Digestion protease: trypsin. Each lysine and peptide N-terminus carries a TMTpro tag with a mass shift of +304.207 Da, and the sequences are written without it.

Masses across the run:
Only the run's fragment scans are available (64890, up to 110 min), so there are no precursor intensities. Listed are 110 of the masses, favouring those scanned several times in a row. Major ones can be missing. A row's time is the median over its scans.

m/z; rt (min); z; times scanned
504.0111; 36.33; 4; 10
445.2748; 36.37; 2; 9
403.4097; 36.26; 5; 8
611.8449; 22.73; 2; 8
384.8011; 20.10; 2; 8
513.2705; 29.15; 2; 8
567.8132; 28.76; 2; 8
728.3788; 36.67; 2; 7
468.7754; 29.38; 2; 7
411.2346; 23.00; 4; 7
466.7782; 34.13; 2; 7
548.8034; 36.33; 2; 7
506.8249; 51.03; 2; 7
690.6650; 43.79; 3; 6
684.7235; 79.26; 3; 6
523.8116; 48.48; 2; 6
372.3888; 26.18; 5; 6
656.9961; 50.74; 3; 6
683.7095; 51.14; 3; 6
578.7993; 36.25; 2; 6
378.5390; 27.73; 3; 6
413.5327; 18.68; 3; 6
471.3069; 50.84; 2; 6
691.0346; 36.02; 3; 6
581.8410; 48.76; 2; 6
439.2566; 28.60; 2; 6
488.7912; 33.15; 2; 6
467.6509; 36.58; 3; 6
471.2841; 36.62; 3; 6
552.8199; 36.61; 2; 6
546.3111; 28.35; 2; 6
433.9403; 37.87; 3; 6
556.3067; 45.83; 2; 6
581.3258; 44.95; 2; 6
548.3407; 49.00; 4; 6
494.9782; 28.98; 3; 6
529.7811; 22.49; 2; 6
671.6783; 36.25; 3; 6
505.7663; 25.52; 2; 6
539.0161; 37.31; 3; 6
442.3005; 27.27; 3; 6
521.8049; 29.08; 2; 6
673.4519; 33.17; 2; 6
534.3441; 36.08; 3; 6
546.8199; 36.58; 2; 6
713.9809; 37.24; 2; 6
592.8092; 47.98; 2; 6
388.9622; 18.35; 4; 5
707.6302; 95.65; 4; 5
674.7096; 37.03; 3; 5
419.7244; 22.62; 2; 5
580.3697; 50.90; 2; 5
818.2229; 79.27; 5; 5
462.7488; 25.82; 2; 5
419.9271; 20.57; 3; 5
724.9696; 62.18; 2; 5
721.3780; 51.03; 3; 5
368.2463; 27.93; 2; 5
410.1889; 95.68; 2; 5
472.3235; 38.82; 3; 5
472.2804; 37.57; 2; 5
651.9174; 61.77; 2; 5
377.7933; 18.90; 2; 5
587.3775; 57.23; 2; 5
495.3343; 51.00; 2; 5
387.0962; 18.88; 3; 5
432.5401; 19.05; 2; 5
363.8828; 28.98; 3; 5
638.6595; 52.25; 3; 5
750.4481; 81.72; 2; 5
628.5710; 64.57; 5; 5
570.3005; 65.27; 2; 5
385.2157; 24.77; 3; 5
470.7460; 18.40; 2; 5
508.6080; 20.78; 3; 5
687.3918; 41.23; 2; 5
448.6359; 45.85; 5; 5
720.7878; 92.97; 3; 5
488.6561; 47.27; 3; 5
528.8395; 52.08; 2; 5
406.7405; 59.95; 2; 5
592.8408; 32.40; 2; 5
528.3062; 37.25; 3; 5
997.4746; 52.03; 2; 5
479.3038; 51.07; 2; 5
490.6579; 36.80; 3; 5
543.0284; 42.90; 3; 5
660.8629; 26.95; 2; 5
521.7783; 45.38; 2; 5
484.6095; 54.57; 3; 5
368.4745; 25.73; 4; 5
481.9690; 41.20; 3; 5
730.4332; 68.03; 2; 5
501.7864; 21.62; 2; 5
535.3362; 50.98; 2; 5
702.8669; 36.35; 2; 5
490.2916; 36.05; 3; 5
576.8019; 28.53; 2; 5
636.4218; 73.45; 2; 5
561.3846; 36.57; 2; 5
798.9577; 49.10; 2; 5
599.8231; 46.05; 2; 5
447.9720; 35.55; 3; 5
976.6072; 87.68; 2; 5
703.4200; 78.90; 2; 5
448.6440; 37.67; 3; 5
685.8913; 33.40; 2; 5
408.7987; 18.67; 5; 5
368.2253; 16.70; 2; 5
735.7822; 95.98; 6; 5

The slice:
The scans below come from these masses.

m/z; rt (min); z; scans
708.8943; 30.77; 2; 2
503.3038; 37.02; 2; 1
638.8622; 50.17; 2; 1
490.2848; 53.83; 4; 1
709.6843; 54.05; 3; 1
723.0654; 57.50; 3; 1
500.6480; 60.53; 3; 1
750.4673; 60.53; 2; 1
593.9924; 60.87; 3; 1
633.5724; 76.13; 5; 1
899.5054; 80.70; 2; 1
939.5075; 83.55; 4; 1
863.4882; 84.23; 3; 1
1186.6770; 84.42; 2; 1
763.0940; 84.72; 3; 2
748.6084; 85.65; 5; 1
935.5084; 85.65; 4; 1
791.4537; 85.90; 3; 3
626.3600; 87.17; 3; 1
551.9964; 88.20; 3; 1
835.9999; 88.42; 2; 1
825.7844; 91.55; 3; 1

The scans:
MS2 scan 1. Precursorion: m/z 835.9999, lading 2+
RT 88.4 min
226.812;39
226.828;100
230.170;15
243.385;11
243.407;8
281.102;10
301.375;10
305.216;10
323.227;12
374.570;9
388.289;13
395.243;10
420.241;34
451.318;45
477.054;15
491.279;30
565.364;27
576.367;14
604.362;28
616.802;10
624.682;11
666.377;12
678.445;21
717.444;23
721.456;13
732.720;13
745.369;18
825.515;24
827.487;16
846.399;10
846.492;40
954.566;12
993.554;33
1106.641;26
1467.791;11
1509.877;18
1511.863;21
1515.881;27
Peak assignments: 305.216 intact tag | 420.241 b1 | 451.318 y1 | 491.279 b2 | 565.364 y2 | 576.367 a3 | 604.362 b3 | 678.445 y3 | 717.444 b4 | 825.515 y4 | 827.487 p-NH3++ | 846.492 b5 | 954.566 y5 | 993.554 b6 | 1106.641 b7
Hits:
  DAILEFLNK - 0.99

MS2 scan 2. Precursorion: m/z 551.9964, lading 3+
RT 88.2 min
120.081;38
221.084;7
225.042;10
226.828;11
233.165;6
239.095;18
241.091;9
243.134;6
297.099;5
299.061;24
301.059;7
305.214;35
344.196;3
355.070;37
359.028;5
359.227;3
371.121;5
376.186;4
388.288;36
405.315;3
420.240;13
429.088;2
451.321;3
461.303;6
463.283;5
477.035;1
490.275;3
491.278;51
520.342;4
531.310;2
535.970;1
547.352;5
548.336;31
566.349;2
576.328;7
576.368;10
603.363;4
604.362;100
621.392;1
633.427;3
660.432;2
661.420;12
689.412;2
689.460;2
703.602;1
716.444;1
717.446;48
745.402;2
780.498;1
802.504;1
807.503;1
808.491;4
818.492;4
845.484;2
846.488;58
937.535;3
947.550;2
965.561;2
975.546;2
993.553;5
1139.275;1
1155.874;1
Compared with scan 1, this peptide measures about 17.02 Da lighter. Recurring here: that scan's b1, b2, b3, b4, b5, b6 and y1. Moved by the same mass: that scan's y2 to 548.336, y3 to 661.420, y4 to 808.491, y5 to 937.535.
Peak assignments: 120.081 imm F | 243.134 LE internal | 305.214 intact tag | 420.240 b1 | 451.321 y1 | 463.283 a2 | 491.278 b2 | 531.310 y2-NH3 | 548.336 y2 | 576.368 a3 | 604.362 b3 | 661.420 y3 | 717.446 b4 | 808.491 y4 | 818.492 a5 | 846.488 b5 | 937.535 y5 | 965.561 a6 | 975.546 b6-H2O | 993.553 b6
Hits:
  DAILEFLN[-17.0265]K - 0.75

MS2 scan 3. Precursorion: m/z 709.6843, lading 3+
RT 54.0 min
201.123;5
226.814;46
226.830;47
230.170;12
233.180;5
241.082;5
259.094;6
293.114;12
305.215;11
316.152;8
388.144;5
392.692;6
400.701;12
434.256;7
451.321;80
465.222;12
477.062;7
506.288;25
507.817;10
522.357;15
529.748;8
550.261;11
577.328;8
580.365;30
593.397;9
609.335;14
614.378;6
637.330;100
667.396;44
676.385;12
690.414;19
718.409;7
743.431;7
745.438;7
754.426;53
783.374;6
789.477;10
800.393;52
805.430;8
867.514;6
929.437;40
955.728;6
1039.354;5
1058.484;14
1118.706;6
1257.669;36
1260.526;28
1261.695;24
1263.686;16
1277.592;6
Peak assignments: 201.123 LS internal | 241.082 EE-H2O internal | 259.094 EE internal | 293.114 YE internal | 305.215 intact tag | 316.152 SDL internal | 434.256 y5++ | 451.321 y1 | 506.288 b2 | 580.365 y2 | 609.335 a3 | 637.330 b3 | 667.396 y3 | 754.426 y4 | 783.374 b4-NH3 | 800.393 b4 | 867.514 y5 | 929.437 b5 | 1058.484 b6 | 1260.526 b8
Hits:
  SNMYEESDLSSEK - 0.99

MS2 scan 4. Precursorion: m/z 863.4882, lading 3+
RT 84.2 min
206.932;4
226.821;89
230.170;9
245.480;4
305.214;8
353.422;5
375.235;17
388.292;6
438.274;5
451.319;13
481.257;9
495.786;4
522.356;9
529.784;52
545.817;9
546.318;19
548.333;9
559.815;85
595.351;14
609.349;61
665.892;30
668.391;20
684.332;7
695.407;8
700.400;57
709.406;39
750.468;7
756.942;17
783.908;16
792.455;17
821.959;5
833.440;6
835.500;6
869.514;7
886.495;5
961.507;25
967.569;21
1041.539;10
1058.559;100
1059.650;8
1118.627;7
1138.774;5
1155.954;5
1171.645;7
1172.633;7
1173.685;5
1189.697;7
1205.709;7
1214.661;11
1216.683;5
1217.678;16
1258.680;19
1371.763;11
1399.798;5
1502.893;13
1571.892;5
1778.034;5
Peak assignments: 305.214 intact tag | 375.235 y3 | 481.257 y8++ | 495.786 b7++ | 529.784 y9++ | 559.815 b8++ | 609.349 b9++ | 665.892 b10++ | 684.332 PPFQVD internal | 700.400 b11-H2O++ | 709.406 b11++ | 756.942 b12-H2O++ | 961.507 y8 | 1041.539 y9-NH3 | 1058.559 y9 | 1118.627 b8 | 1171.645 y10 | 1189.697 a9 | 1217.678 b9 | 1258.680 y11 | 1371.763 y12 | 1399.798 b11-H2O
Hits:
  RNSGLASQVISLPPFQVDLSR - 0.60
  RNSGLASQVISIPPFQVDLSR - 0.30
These differ only by I and L, which have the same mass.

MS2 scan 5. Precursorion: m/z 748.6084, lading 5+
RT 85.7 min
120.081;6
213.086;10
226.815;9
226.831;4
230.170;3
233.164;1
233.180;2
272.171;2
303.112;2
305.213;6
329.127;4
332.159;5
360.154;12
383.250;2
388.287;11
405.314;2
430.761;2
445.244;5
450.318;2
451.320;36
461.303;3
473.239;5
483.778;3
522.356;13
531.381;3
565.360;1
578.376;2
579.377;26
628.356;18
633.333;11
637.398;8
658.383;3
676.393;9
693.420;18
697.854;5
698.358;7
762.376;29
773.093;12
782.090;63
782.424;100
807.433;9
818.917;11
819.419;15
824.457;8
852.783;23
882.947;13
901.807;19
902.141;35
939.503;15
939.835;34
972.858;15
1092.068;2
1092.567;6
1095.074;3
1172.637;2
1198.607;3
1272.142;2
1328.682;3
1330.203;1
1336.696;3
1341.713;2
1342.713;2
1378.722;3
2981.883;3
Peak assignments: 120.081 imm F | 213.086 PD internal | 303.112 MNG internal | 305.213 intact tag | 360.154 PDF internal | 451.320 y1 | 473.239 PDFI internal | 483.778 b5++ | 522.356 y2 | 579.377 y3 | 633.333 b8++ | 637.398 GFK internal | 676.393 y4-NH3 | 693.420 y4 | 697.854 b9++ | 698.358 b9++ iso1 | 762.376 b10++ | 782.090 b15+++ | 782.424 b15+++ iso1 | 807.433 y5-NH3 | 818.917 b11++ | 819.419 b11++ iso1 | 824.457 y5 | 852.783 b17+++ | 882.947 b13++ | 901.807 b18+++ | 902.141 b18+++ iso1 | 939.503 b19+++ | 939.835 b19+++ iso1 | 1172.637 b15++ | 1330.203 y19-NH3++ | 1378.722 y10-NH3
Hits:
  NMFIRPSDEELAGFKPDFIVMNGAK - 0.99

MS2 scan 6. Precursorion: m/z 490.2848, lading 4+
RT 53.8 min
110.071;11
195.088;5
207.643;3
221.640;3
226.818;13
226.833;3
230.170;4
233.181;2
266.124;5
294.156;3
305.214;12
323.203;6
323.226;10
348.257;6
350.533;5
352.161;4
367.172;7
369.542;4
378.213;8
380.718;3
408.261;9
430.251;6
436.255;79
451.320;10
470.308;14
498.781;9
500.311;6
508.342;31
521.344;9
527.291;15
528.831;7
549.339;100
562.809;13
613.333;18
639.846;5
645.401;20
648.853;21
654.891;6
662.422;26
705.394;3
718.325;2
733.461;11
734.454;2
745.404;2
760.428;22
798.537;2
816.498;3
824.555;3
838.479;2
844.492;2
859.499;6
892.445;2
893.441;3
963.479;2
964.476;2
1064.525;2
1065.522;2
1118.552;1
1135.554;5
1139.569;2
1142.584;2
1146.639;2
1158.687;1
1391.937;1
Peak assignments: 110.071 imm H | 195.088 GH internal | 266.124 AGH internal | 294.156 GHV internal | 305.214 intact tag | 323.203 y3++ | 352.161 HVD internal | 367.172 TAGH internal | 380.718 y4++ | 408.261 a1 | 430.251 y5++ | 436.255 b1 | 451.320 y1 | 498.781 y6++ | 508.342 y2 | 521.344 a2 | 527.291 y7++ | 549.339 b2 | 562.809 y8++ | 613.333 y9++ | 639.846 y10-H2O++ | 645.401 y3 | 648.853 y10++ | 662.422 b3 | 705.394 y11++ | 733.461 b4 | 745.404 b12-H2O++ | 760.428 y4 | 816.498 b5-H2O | 859.499 y5
Hits:
  MIIATAGHVDHGK - 0.99

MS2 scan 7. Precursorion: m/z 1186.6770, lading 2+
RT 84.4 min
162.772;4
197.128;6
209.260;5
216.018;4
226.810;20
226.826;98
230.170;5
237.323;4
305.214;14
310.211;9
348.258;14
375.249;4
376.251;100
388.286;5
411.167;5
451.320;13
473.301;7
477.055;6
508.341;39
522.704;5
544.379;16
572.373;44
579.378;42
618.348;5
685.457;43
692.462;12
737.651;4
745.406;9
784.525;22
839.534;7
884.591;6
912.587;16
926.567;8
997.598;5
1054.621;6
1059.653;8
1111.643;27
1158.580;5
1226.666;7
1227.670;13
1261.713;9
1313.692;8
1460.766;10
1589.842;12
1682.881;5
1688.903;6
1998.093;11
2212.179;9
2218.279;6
Peak assignments: 197.128 PV internal | 305.214 intact tag | 310.211 PVI internal | 348.258 a1 | 376.251 b1 | 451.320 y1 | 473.301 b2 | 508.341 y2 | 544.379 a3 | 572.373 b3 | 579.378 y3 | 685.457 b4 | 692.462 y4 | 784.525 b5 | 839.534 y5 | 884.591 a6 | 912.587 b6 | 926.567 y6 | 997.598 y7 | 1054.621 y8 | 1059.653 b7 | 1111.643 y9 | 1226.666 y10 | 1261.713 b9 | 1313.692 y11 | 1460.766 y12
Hits:
  APVIVQFSN[+0.9840]GGASFIAGK - 0.99

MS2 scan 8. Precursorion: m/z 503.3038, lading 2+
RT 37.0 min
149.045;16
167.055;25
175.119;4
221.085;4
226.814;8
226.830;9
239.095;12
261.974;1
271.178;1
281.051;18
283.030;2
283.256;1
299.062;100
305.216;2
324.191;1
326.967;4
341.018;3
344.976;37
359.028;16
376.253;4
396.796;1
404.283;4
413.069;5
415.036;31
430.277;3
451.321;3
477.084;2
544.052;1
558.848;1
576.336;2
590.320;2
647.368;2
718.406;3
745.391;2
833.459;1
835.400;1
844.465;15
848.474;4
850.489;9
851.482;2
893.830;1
Peak assignments: 175.119 y1 | 271.178 y2-NH3 | 305.216 intact tag | 376.253 b1 | 430.277 y4 | 576.336 b3 | 647.368 b4 | 718.406 b5
Hits:
  AAEAAIR - 0.70

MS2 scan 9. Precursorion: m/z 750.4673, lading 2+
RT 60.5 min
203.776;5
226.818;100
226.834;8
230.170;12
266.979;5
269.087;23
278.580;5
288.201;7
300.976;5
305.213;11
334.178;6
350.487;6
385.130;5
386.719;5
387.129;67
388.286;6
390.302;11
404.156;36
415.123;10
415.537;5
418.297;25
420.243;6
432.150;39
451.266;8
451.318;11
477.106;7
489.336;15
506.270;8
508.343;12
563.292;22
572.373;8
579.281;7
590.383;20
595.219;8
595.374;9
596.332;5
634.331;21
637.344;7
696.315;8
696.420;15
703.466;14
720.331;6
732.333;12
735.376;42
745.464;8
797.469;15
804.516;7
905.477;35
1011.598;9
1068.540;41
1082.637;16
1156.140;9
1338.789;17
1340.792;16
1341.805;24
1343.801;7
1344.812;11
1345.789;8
Peak assignments: 305.213 intact tag | 390.302 a1 | 418.297 b1 | 451.318 y1 | 489.336 b2 | 508.343 y2 | 572.373 b3-H2O | 590.383 b3 | 595.374 y3 | 696.420 y4 | 703.466 b4 | 797.469 y5 | 804.516 b5 | 1011.598 y7 | 1082.637 y8
Hits:
  LATITTSGK - 0.99

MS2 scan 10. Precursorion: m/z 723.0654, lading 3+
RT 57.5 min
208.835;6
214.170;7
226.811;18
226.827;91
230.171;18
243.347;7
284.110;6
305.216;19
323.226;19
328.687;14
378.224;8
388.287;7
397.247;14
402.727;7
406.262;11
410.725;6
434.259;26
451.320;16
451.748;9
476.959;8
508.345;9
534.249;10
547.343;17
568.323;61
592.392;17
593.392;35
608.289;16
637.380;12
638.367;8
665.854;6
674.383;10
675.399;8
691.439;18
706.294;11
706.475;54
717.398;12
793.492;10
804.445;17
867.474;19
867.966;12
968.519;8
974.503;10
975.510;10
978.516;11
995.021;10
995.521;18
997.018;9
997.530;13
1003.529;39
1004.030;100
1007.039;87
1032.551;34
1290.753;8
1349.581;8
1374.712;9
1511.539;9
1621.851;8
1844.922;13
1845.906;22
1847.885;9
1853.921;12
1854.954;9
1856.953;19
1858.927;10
Peak assignments: 305.216 intact tag | 397.247 y4++ | 406.262 a1 | 434.259 b1 | 451.320 y1 | 508.345 y2 | 547.343 b2 | 568.323 y7++ | 637.380 y3 | 675.399 b3 | 717.398 p-NH3+++ | 793.492 y4 | 804.445 b4 | 867.474 y12++ | 1032.551 b6 | 1374.712 b9
Hits:
  EIQEIDLNDREGK - 0.99

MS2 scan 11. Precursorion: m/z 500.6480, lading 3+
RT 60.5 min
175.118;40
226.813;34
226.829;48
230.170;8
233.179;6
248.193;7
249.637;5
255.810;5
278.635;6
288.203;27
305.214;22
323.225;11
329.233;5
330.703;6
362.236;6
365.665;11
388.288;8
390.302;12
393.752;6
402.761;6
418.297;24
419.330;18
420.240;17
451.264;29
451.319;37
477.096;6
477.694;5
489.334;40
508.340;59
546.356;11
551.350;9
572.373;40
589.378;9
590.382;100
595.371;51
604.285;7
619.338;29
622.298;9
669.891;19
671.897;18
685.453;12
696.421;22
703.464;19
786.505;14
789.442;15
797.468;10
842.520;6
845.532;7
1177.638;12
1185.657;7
Same neutral mass as scan 9, in a different charge state and at about the same time. The peaks in common include that scan's b2, b3, b4, y1, y2, y3, y4 and y5.
Peak assignments: 305.214 intact tag | 390.302 a1 | 418.297 b1 | 451.319 y1 | 489.334 b2 | 508.340 y2 | 572.373 b3-H2O | 590.382 b3 | 595.371 y3 | 685.453 b4-H2O | 696.421 y4 | 703.464 b4 | 786.505 b5-H2O | 797.468 y5
Hits:
  LATITTSGK - 0.99

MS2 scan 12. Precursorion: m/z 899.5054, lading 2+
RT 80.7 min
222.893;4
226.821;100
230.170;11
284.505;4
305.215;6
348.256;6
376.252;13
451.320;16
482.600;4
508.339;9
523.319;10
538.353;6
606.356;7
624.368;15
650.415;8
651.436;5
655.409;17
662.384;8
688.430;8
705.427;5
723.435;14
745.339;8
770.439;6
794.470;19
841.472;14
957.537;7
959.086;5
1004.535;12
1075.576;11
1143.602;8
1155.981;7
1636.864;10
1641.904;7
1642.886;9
Peak assignments: 305.215 intact tag | 348.256 a1 | 376.252 b1 | 451.320 y1 | 508.339 y2 | 523.319 b2 | 606.356 b3-H2O | 624.368 b3 | 655.409 y3 | 705.427 b4-H2O | 723.435 b4 | 770.439 y4 | 794.470 b5 | 841.472 y5 | 957.537 b6 | 1004.535 y6 | 1075.576 y7 | 1143.602 b8
Hits:
  AFTVAYADFGK - 0.99

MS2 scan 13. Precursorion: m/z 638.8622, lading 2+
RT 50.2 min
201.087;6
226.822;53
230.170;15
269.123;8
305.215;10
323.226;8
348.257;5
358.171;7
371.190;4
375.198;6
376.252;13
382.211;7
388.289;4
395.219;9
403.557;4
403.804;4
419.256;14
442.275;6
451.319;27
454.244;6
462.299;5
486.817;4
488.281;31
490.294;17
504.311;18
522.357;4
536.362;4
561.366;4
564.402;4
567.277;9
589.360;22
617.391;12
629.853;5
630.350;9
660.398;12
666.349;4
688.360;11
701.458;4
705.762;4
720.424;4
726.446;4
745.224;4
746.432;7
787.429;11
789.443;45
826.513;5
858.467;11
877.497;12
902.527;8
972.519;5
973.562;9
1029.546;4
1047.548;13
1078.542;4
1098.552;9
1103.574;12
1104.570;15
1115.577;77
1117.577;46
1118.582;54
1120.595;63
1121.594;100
Peak assignments: 305.215 intact tag | 358.171 y3-NH3 | 371.190 AVAE internal | 375.198 y3 | 419.256 b1 | 462.299 a2 | 488.281 y4 | 490.294 b2 | 561.366 a3 | 589.360 b3 | 629.853 p-H2O++ | 630.350 p-NH3++ | 660.398 b4 | 688.360 y6 | 787.429 y7 | 789.443 b5 | 858.467 y8 | 902.527 b6 | 973.562 b7
Hits:
  NAVAEIAER - 0.99

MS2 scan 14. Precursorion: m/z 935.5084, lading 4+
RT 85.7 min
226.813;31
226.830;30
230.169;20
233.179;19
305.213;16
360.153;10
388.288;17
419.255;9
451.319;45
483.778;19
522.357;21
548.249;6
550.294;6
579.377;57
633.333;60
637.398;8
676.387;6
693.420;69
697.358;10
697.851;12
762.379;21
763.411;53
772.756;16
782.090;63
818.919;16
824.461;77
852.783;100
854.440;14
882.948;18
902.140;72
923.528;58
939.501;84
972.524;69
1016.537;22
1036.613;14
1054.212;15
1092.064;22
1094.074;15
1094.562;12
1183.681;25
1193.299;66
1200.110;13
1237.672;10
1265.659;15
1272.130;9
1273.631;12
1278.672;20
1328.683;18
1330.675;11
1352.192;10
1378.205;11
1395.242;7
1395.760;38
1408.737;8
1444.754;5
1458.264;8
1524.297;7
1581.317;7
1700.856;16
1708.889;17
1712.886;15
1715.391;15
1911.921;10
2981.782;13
Same neutral mass as scan 5, at another charge and at about the same time. Shared peaks include scan 5's b15+++, b17+++, b19+++, y1, y2, y3, y4 and y5.
Peak assignments: 305.213 intact tag | 360.153 PDF internal | 419.255 b1 | 451.319 y1 | 483.778 b5++ | 522.357 y2 | 550.294 b2 | 579.377 y3 | 633.333 b8++ | 637.398 GFK internal | 676.387 y4-NH3 | 693.420 y4 | 697.358 b3 | 697.851 b9++ | 762.379 b10++ | 782.090 b15+++ | 818.919 b11++ | 824.461 y5 | 852.783 b17+++ | 854.440 b12++ | 882.948 b13++ | 923.528 y6 | 939.501 b19+++ | 972.524 b20+++ | 1036.613 y7 | 1054.212 b22+++ | 1183.681 y8 | 1237.672 y17++ | 1265.659 b8 | 1278.672 b17++ | 1395.760 y10 | 1408.737 b19++
Hits:
  NMFIRPSDEELAGFKPDFIVMNGAK - 0.99

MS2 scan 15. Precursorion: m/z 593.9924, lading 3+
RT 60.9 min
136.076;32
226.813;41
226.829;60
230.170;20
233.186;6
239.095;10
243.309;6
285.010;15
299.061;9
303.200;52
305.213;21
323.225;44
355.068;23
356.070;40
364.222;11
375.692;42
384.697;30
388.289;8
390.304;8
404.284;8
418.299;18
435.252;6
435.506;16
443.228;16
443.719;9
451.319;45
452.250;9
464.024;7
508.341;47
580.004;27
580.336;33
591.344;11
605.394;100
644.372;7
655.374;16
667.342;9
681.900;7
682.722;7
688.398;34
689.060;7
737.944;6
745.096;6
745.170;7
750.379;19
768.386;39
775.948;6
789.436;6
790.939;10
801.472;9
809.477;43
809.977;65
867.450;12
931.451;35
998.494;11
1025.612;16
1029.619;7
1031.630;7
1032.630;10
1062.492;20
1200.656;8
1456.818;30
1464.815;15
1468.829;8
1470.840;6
Peak assignments: 136.076 imm Y | 303.200 y3++ | 305.213 intact tag | 451.319 y1 | 452.250 b1 | 508.341 y2 | 605.394 y3 | 667.342 b3 | 750.379 b4-H2O | 768.386 b4 | 867.450 b5-CH4SO | 931.451 b5 | 998.494 b6-CH4SO | 1062.492 b6
Hits:
  M[+15.9949]TNTYMLPGK - 0.99

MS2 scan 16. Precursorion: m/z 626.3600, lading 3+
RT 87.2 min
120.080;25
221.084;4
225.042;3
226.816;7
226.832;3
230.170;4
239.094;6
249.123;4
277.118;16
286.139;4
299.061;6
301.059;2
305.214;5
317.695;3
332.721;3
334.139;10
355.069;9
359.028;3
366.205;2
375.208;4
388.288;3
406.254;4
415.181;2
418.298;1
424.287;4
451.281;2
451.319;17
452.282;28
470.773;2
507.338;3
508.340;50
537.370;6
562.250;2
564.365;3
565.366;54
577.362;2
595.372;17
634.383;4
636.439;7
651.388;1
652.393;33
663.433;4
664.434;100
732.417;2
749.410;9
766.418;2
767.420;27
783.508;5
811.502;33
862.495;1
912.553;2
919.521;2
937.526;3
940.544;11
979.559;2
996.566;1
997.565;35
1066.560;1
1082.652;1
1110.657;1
Peak assignments: 120.080 imm F | 249.123 FE-CO internal | 277.118 FE internal | 286.139 GLD internal | 305.214 intact tag | 317.695 y4-H2O++ | 334.139 FEG internal | 375.208 y5-H2O++ | 415.181 EGLD internal | 424.287 a1 | 451.319 y1 | 452.282 b1 | 508.340 y2 | 537.370 a2 | 565.366 b2 | 577.362 y3-H2O | 595.372 y3 | 634.383 y4-H2O | 636.439 a3 | 652.393 y4 | 664.434 b3 | 749.410 y5-H2O | 767.420 y5 | 783.508 a4 | 811.502 b4 | 862.495 y6-H2O | 912.553 a5 | 919.521 y7-H2O | 937.526 y7 | 940.544 b5 | 979.559 b6-H2O | 997.565 b6 | 1066.560 y8 | 1082.652 a7 | 1110.657 b7
Hits:
  FIVFEGLDGSGK - 0.50
  FLVFEGLDGSGK - 0.50
These differ only by I and L, which have the same mass.

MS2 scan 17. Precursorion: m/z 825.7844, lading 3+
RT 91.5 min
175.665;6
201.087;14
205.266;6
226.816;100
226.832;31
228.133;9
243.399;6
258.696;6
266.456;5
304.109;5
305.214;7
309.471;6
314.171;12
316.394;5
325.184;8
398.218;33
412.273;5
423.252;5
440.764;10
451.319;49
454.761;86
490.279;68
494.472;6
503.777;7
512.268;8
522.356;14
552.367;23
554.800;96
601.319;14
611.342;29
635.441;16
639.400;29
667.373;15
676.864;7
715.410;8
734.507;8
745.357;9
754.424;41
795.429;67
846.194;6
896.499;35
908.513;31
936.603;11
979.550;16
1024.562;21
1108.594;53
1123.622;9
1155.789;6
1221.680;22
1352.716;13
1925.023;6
Peak assignments: 305.214 intact tag | 314.171 IAE internal | 451.319 y1 | 503.777 y7-H2O++ | 552.367 y2 | 639.400 y3 | 667.373 b3 | 754.424 y4 | 795.429 b4 | 896.499 y6 | 908.513 b5 | 979.550 b6 | 1024.562 y7 | 1108.594 b7 | 1123.622 y8 | 1221.680 b8 | 1352.716 b9
Hits:
  FSQQIAELMVQAADSTK - 0.99

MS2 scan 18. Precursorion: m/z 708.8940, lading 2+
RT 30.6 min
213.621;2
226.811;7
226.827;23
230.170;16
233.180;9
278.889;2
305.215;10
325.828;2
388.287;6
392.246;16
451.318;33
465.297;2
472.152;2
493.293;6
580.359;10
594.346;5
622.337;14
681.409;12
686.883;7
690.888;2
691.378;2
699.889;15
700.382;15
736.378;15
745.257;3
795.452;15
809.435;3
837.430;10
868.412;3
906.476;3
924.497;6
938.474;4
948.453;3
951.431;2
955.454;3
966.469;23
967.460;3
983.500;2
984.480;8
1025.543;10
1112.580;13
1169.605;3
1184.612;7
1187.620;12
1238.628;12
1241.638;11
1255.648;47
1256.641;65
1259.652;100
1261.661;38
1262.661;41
Peak assignments: 305.215 intact tag | 392.246 b1 | 451.318 y1 | 465.297 a2 | 493.293 b2 | 580.359 y2 | 594.346 a3 | 622.337 b3 | 681.409 y3 | 699.889 p-H2O++ | 700.382 p-NH3++ | 736.378 b4 | 795.452 y4 | 809.435 a5 | 837.430 b5 | 906.476 y5-H2O | 924.497 y5 | 938.474 a6 | 948.453 b6-H2O | 966.469 b6 | 1025.543 y6
Hits:
  STENTEK - 0.99

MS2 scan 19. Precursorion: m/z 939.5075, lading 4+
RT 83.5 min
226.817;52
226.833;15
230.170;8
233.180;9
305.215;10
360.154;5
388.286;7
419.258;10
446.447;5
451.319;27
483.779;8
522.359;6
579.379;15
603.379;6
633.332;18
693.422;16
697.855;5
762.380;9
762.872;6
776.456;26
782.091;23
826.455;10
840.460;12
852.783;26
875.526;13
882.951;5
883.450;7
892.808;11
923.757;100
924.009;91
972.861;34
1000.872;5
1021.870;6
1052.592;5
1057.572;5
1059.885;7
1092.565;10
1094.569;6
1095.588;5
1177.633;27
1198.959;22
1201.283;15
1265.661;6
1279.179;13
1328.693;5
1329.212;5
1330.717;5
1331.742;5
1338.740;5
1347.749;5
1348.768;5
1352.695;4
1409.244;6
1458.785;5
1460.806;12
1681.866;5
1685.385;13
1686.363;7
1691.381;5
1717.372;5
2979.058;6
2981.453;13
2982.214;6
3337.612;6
Against scan 5, the neutral mass is about 16.00 Da heavier. Recurring here: that scan's b10++, b13++, b15+++, b17+++, y1, y2, y3 and y4. Shifted by that mass: scan 5's y5 to 840.460.
Peak assignments: 305.215 intact tag | 360.154 PDF internal | 419.258 b1 | 451.319 y1 | 483.779 b5++ | 522.359 y2 | 579.379 y3 | 633.332 b8++ | 693.422 y4 | 697.855 b9++ | 762.380 b10++ | 776.456 y5-CH4SO | 782.091 b15+++ | 840.460 y5 | 852.783 b17+++ | 875.526 y6-CH4SO | 882.951 b13++ | 883.450 b13++ iso1 | 1052.592 y7 | 1265.661 b8 | 1347.749 y10-CH4SO
Hits:
  NMFIRPSDEELAGFKPDFIVM[+15.9949]NGAK - 0.99

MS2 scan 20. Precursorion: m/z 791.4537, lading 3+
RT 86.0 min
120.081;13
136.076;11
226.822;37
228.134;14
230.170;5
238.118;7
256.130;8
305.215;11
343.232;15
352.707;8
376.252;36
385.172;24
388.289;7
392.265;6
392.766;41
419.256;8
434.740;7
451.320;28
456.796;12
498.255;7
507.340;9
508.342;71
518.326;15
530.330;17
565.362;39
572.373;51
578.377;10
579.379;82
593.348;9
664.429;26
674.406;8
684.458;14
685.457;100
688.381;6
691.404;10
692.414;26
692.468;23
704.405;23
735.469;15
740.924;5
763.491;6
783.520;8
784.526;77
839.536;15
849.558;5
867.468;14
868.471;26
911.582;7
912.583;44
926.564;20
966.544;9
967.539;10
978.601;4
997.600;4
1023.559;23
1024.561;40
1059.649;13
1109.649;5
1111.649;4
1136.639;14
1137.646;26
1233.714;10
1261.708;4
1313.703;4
The same neutral mass as scan 7, at another charge, but 2 min later. Shared peaks include that scan's y2, y3, y4, y5, y6, y7, y9 and y11.
Peak assignments: 120.081 imm F | 228.134 VQ internal | 305.215 intact tag | 376.252 b1 | 451.320 y1 | 508.342 y2 | 572.373 b3 | 579.379 y3 | 685.457 b4 | 692.468 y4 | 784.526 b5 | 839.536 y5 | 912.583 b6 | 926.564 y6 | 997.600 y7 | 1059.649 b7 | 1111.649 y9 | 1233.714 a9 | 1261.708 b9 | 1313.703 y11
Hits:
  APVIVQFSN[+0.9840]GGASFIAGK - 0.98

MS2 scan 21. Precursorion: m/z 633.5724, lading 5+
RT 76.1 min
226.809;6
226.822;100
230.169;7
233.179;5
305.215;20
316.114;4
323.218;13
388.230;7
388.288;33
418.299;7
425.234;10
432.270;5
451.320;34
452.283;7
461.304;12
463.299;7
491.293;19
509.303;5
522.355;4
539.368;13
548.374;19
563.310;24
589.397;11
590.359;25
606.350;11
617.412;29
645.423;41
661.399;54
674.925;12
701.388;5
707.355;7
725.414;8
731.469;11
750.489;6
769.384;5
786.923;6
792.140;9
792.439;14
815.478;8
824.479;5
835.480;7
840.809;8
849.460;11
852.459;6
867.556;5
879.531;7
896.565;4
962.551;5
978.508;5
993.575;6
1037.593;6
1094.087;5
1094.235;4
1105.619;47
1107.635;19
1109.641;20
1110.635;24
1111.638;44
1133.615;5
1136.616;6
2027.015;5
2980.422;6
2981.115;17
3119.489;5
Peak assignments: 305.215 intact tag | 316.114 GEE internal | 323.218 y3++ | 451.320 y1 | 463.299 a1 | 491.293 b1 | 539.368 y4++ | 548.374 y2 | 589.397 GVK internal | 590.359 b2 | 617.412 y6++ | 645.423 y3 | 661.399 b3 | 674.925 y7++ | 725.414 EYK internal | 731.469 y8++ | 792.439 b4 | 824.479 YKLD internal | 849.460 b5 | 978.508 b6
Hits:
  WVAMGEEYKLDGVKPPK - 0.99

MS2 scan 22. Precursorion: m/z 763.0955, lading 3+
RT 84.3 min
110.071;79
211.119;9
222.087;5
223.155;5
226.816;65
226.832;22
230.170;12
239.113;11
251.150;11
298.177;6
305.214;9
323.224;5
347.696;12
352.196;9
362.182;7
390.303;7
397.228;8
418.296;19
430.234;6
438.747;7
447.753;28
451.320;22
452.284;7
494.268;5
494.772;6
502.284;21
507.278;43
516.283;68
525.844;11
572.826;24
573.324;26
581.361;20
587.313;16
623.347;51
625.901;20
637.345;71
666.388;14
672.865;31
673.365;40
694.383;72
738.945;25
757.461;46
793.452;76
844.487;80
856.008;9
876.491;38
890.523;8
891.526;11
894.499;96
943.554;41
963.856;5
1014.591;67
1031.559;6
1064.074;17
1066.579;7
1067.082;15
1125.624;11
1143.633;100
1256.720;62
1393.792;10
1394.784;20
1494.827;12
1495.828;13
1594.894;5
Peak assignments: 110.071 imm H | 211.119 TH-CO internal | 223.155 HL-CO internal | 239.113 TH internal | 251.150 HL internal | 298.177 SPL internal | 305.214 intact tag | 352.196 THL internal | 452.284 b1 | 507.278 b7-H2O++ | 516.283 b7++ | 572.826 b8++ | 573.324 b8++ iso1 | 623.347 b3 | 637.345 b9++ | 666.388 a4 | 672.865 b10++ | 673.365 b10++ iso1 | 694.383 b4 | 757.461 y7 | 793.452 b5 | 844.487 y8 | 876.491 b6-H2O | 894.499 b6 | 943.554 y9 | 1014.591 y10 | 1031.559 b7 | 1125.624 y11-H2O | 1143.633 y11 | 1256.720 y12 | 1494.827 y14 | 1495.828 y14 iso1
Hits:
  FGNAVTHLEAVSPLSTLAR - 0.99

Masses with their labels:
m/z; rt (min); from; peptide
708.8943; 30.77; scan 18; STENTEK
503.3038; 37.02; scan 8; AAEAAIR (uncertain)
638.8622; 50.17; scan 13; NAVAEIAER
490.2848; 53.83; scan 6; MIIATAGHVDHGK
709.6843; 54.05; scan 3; SNMYEESDLSSEK
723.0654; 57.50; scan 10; EIQEIDLNDREGK
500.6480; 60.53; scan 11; LATITTSGK
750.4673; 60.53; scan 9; LATITTSGK
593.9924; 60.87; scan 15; M[+15.9949]TNTYMLPGK
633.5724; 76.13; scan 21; WVAMGEEYKLDGVKPPK
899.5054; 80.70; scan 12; AFTVAYADFGK
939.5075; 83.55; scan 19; NMFIRPSDEELAGFKPDFIVM[+15.9949]NGAK
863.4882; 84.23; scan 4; RNSGLASQVISLPPFQVDLSR (I or L uncertain)
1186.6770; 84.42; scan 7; APVIVQFSN[+0.9840]GGASFIAGK
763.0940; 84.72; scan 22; FGNAVTHLEAVSPLSTLAR
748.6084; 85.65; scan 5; NMFIRPSDEELAGFKPDFIVMNGAK
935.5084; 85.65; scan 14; NMFIRPSDEELAGFKPDFIVMNGAK
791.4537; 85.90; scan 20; APVIVQFSN[+0.9840]GGASFIAGK
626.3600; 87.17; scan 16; FIVFEGLDGSGK (I or L uncertain)
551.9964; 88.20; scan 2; DAILEFLN[-17.0265]K (uncertain)
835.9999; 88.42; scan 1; DAILEFLNK
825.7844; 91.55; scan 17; FSQQIAELMVQAADSTK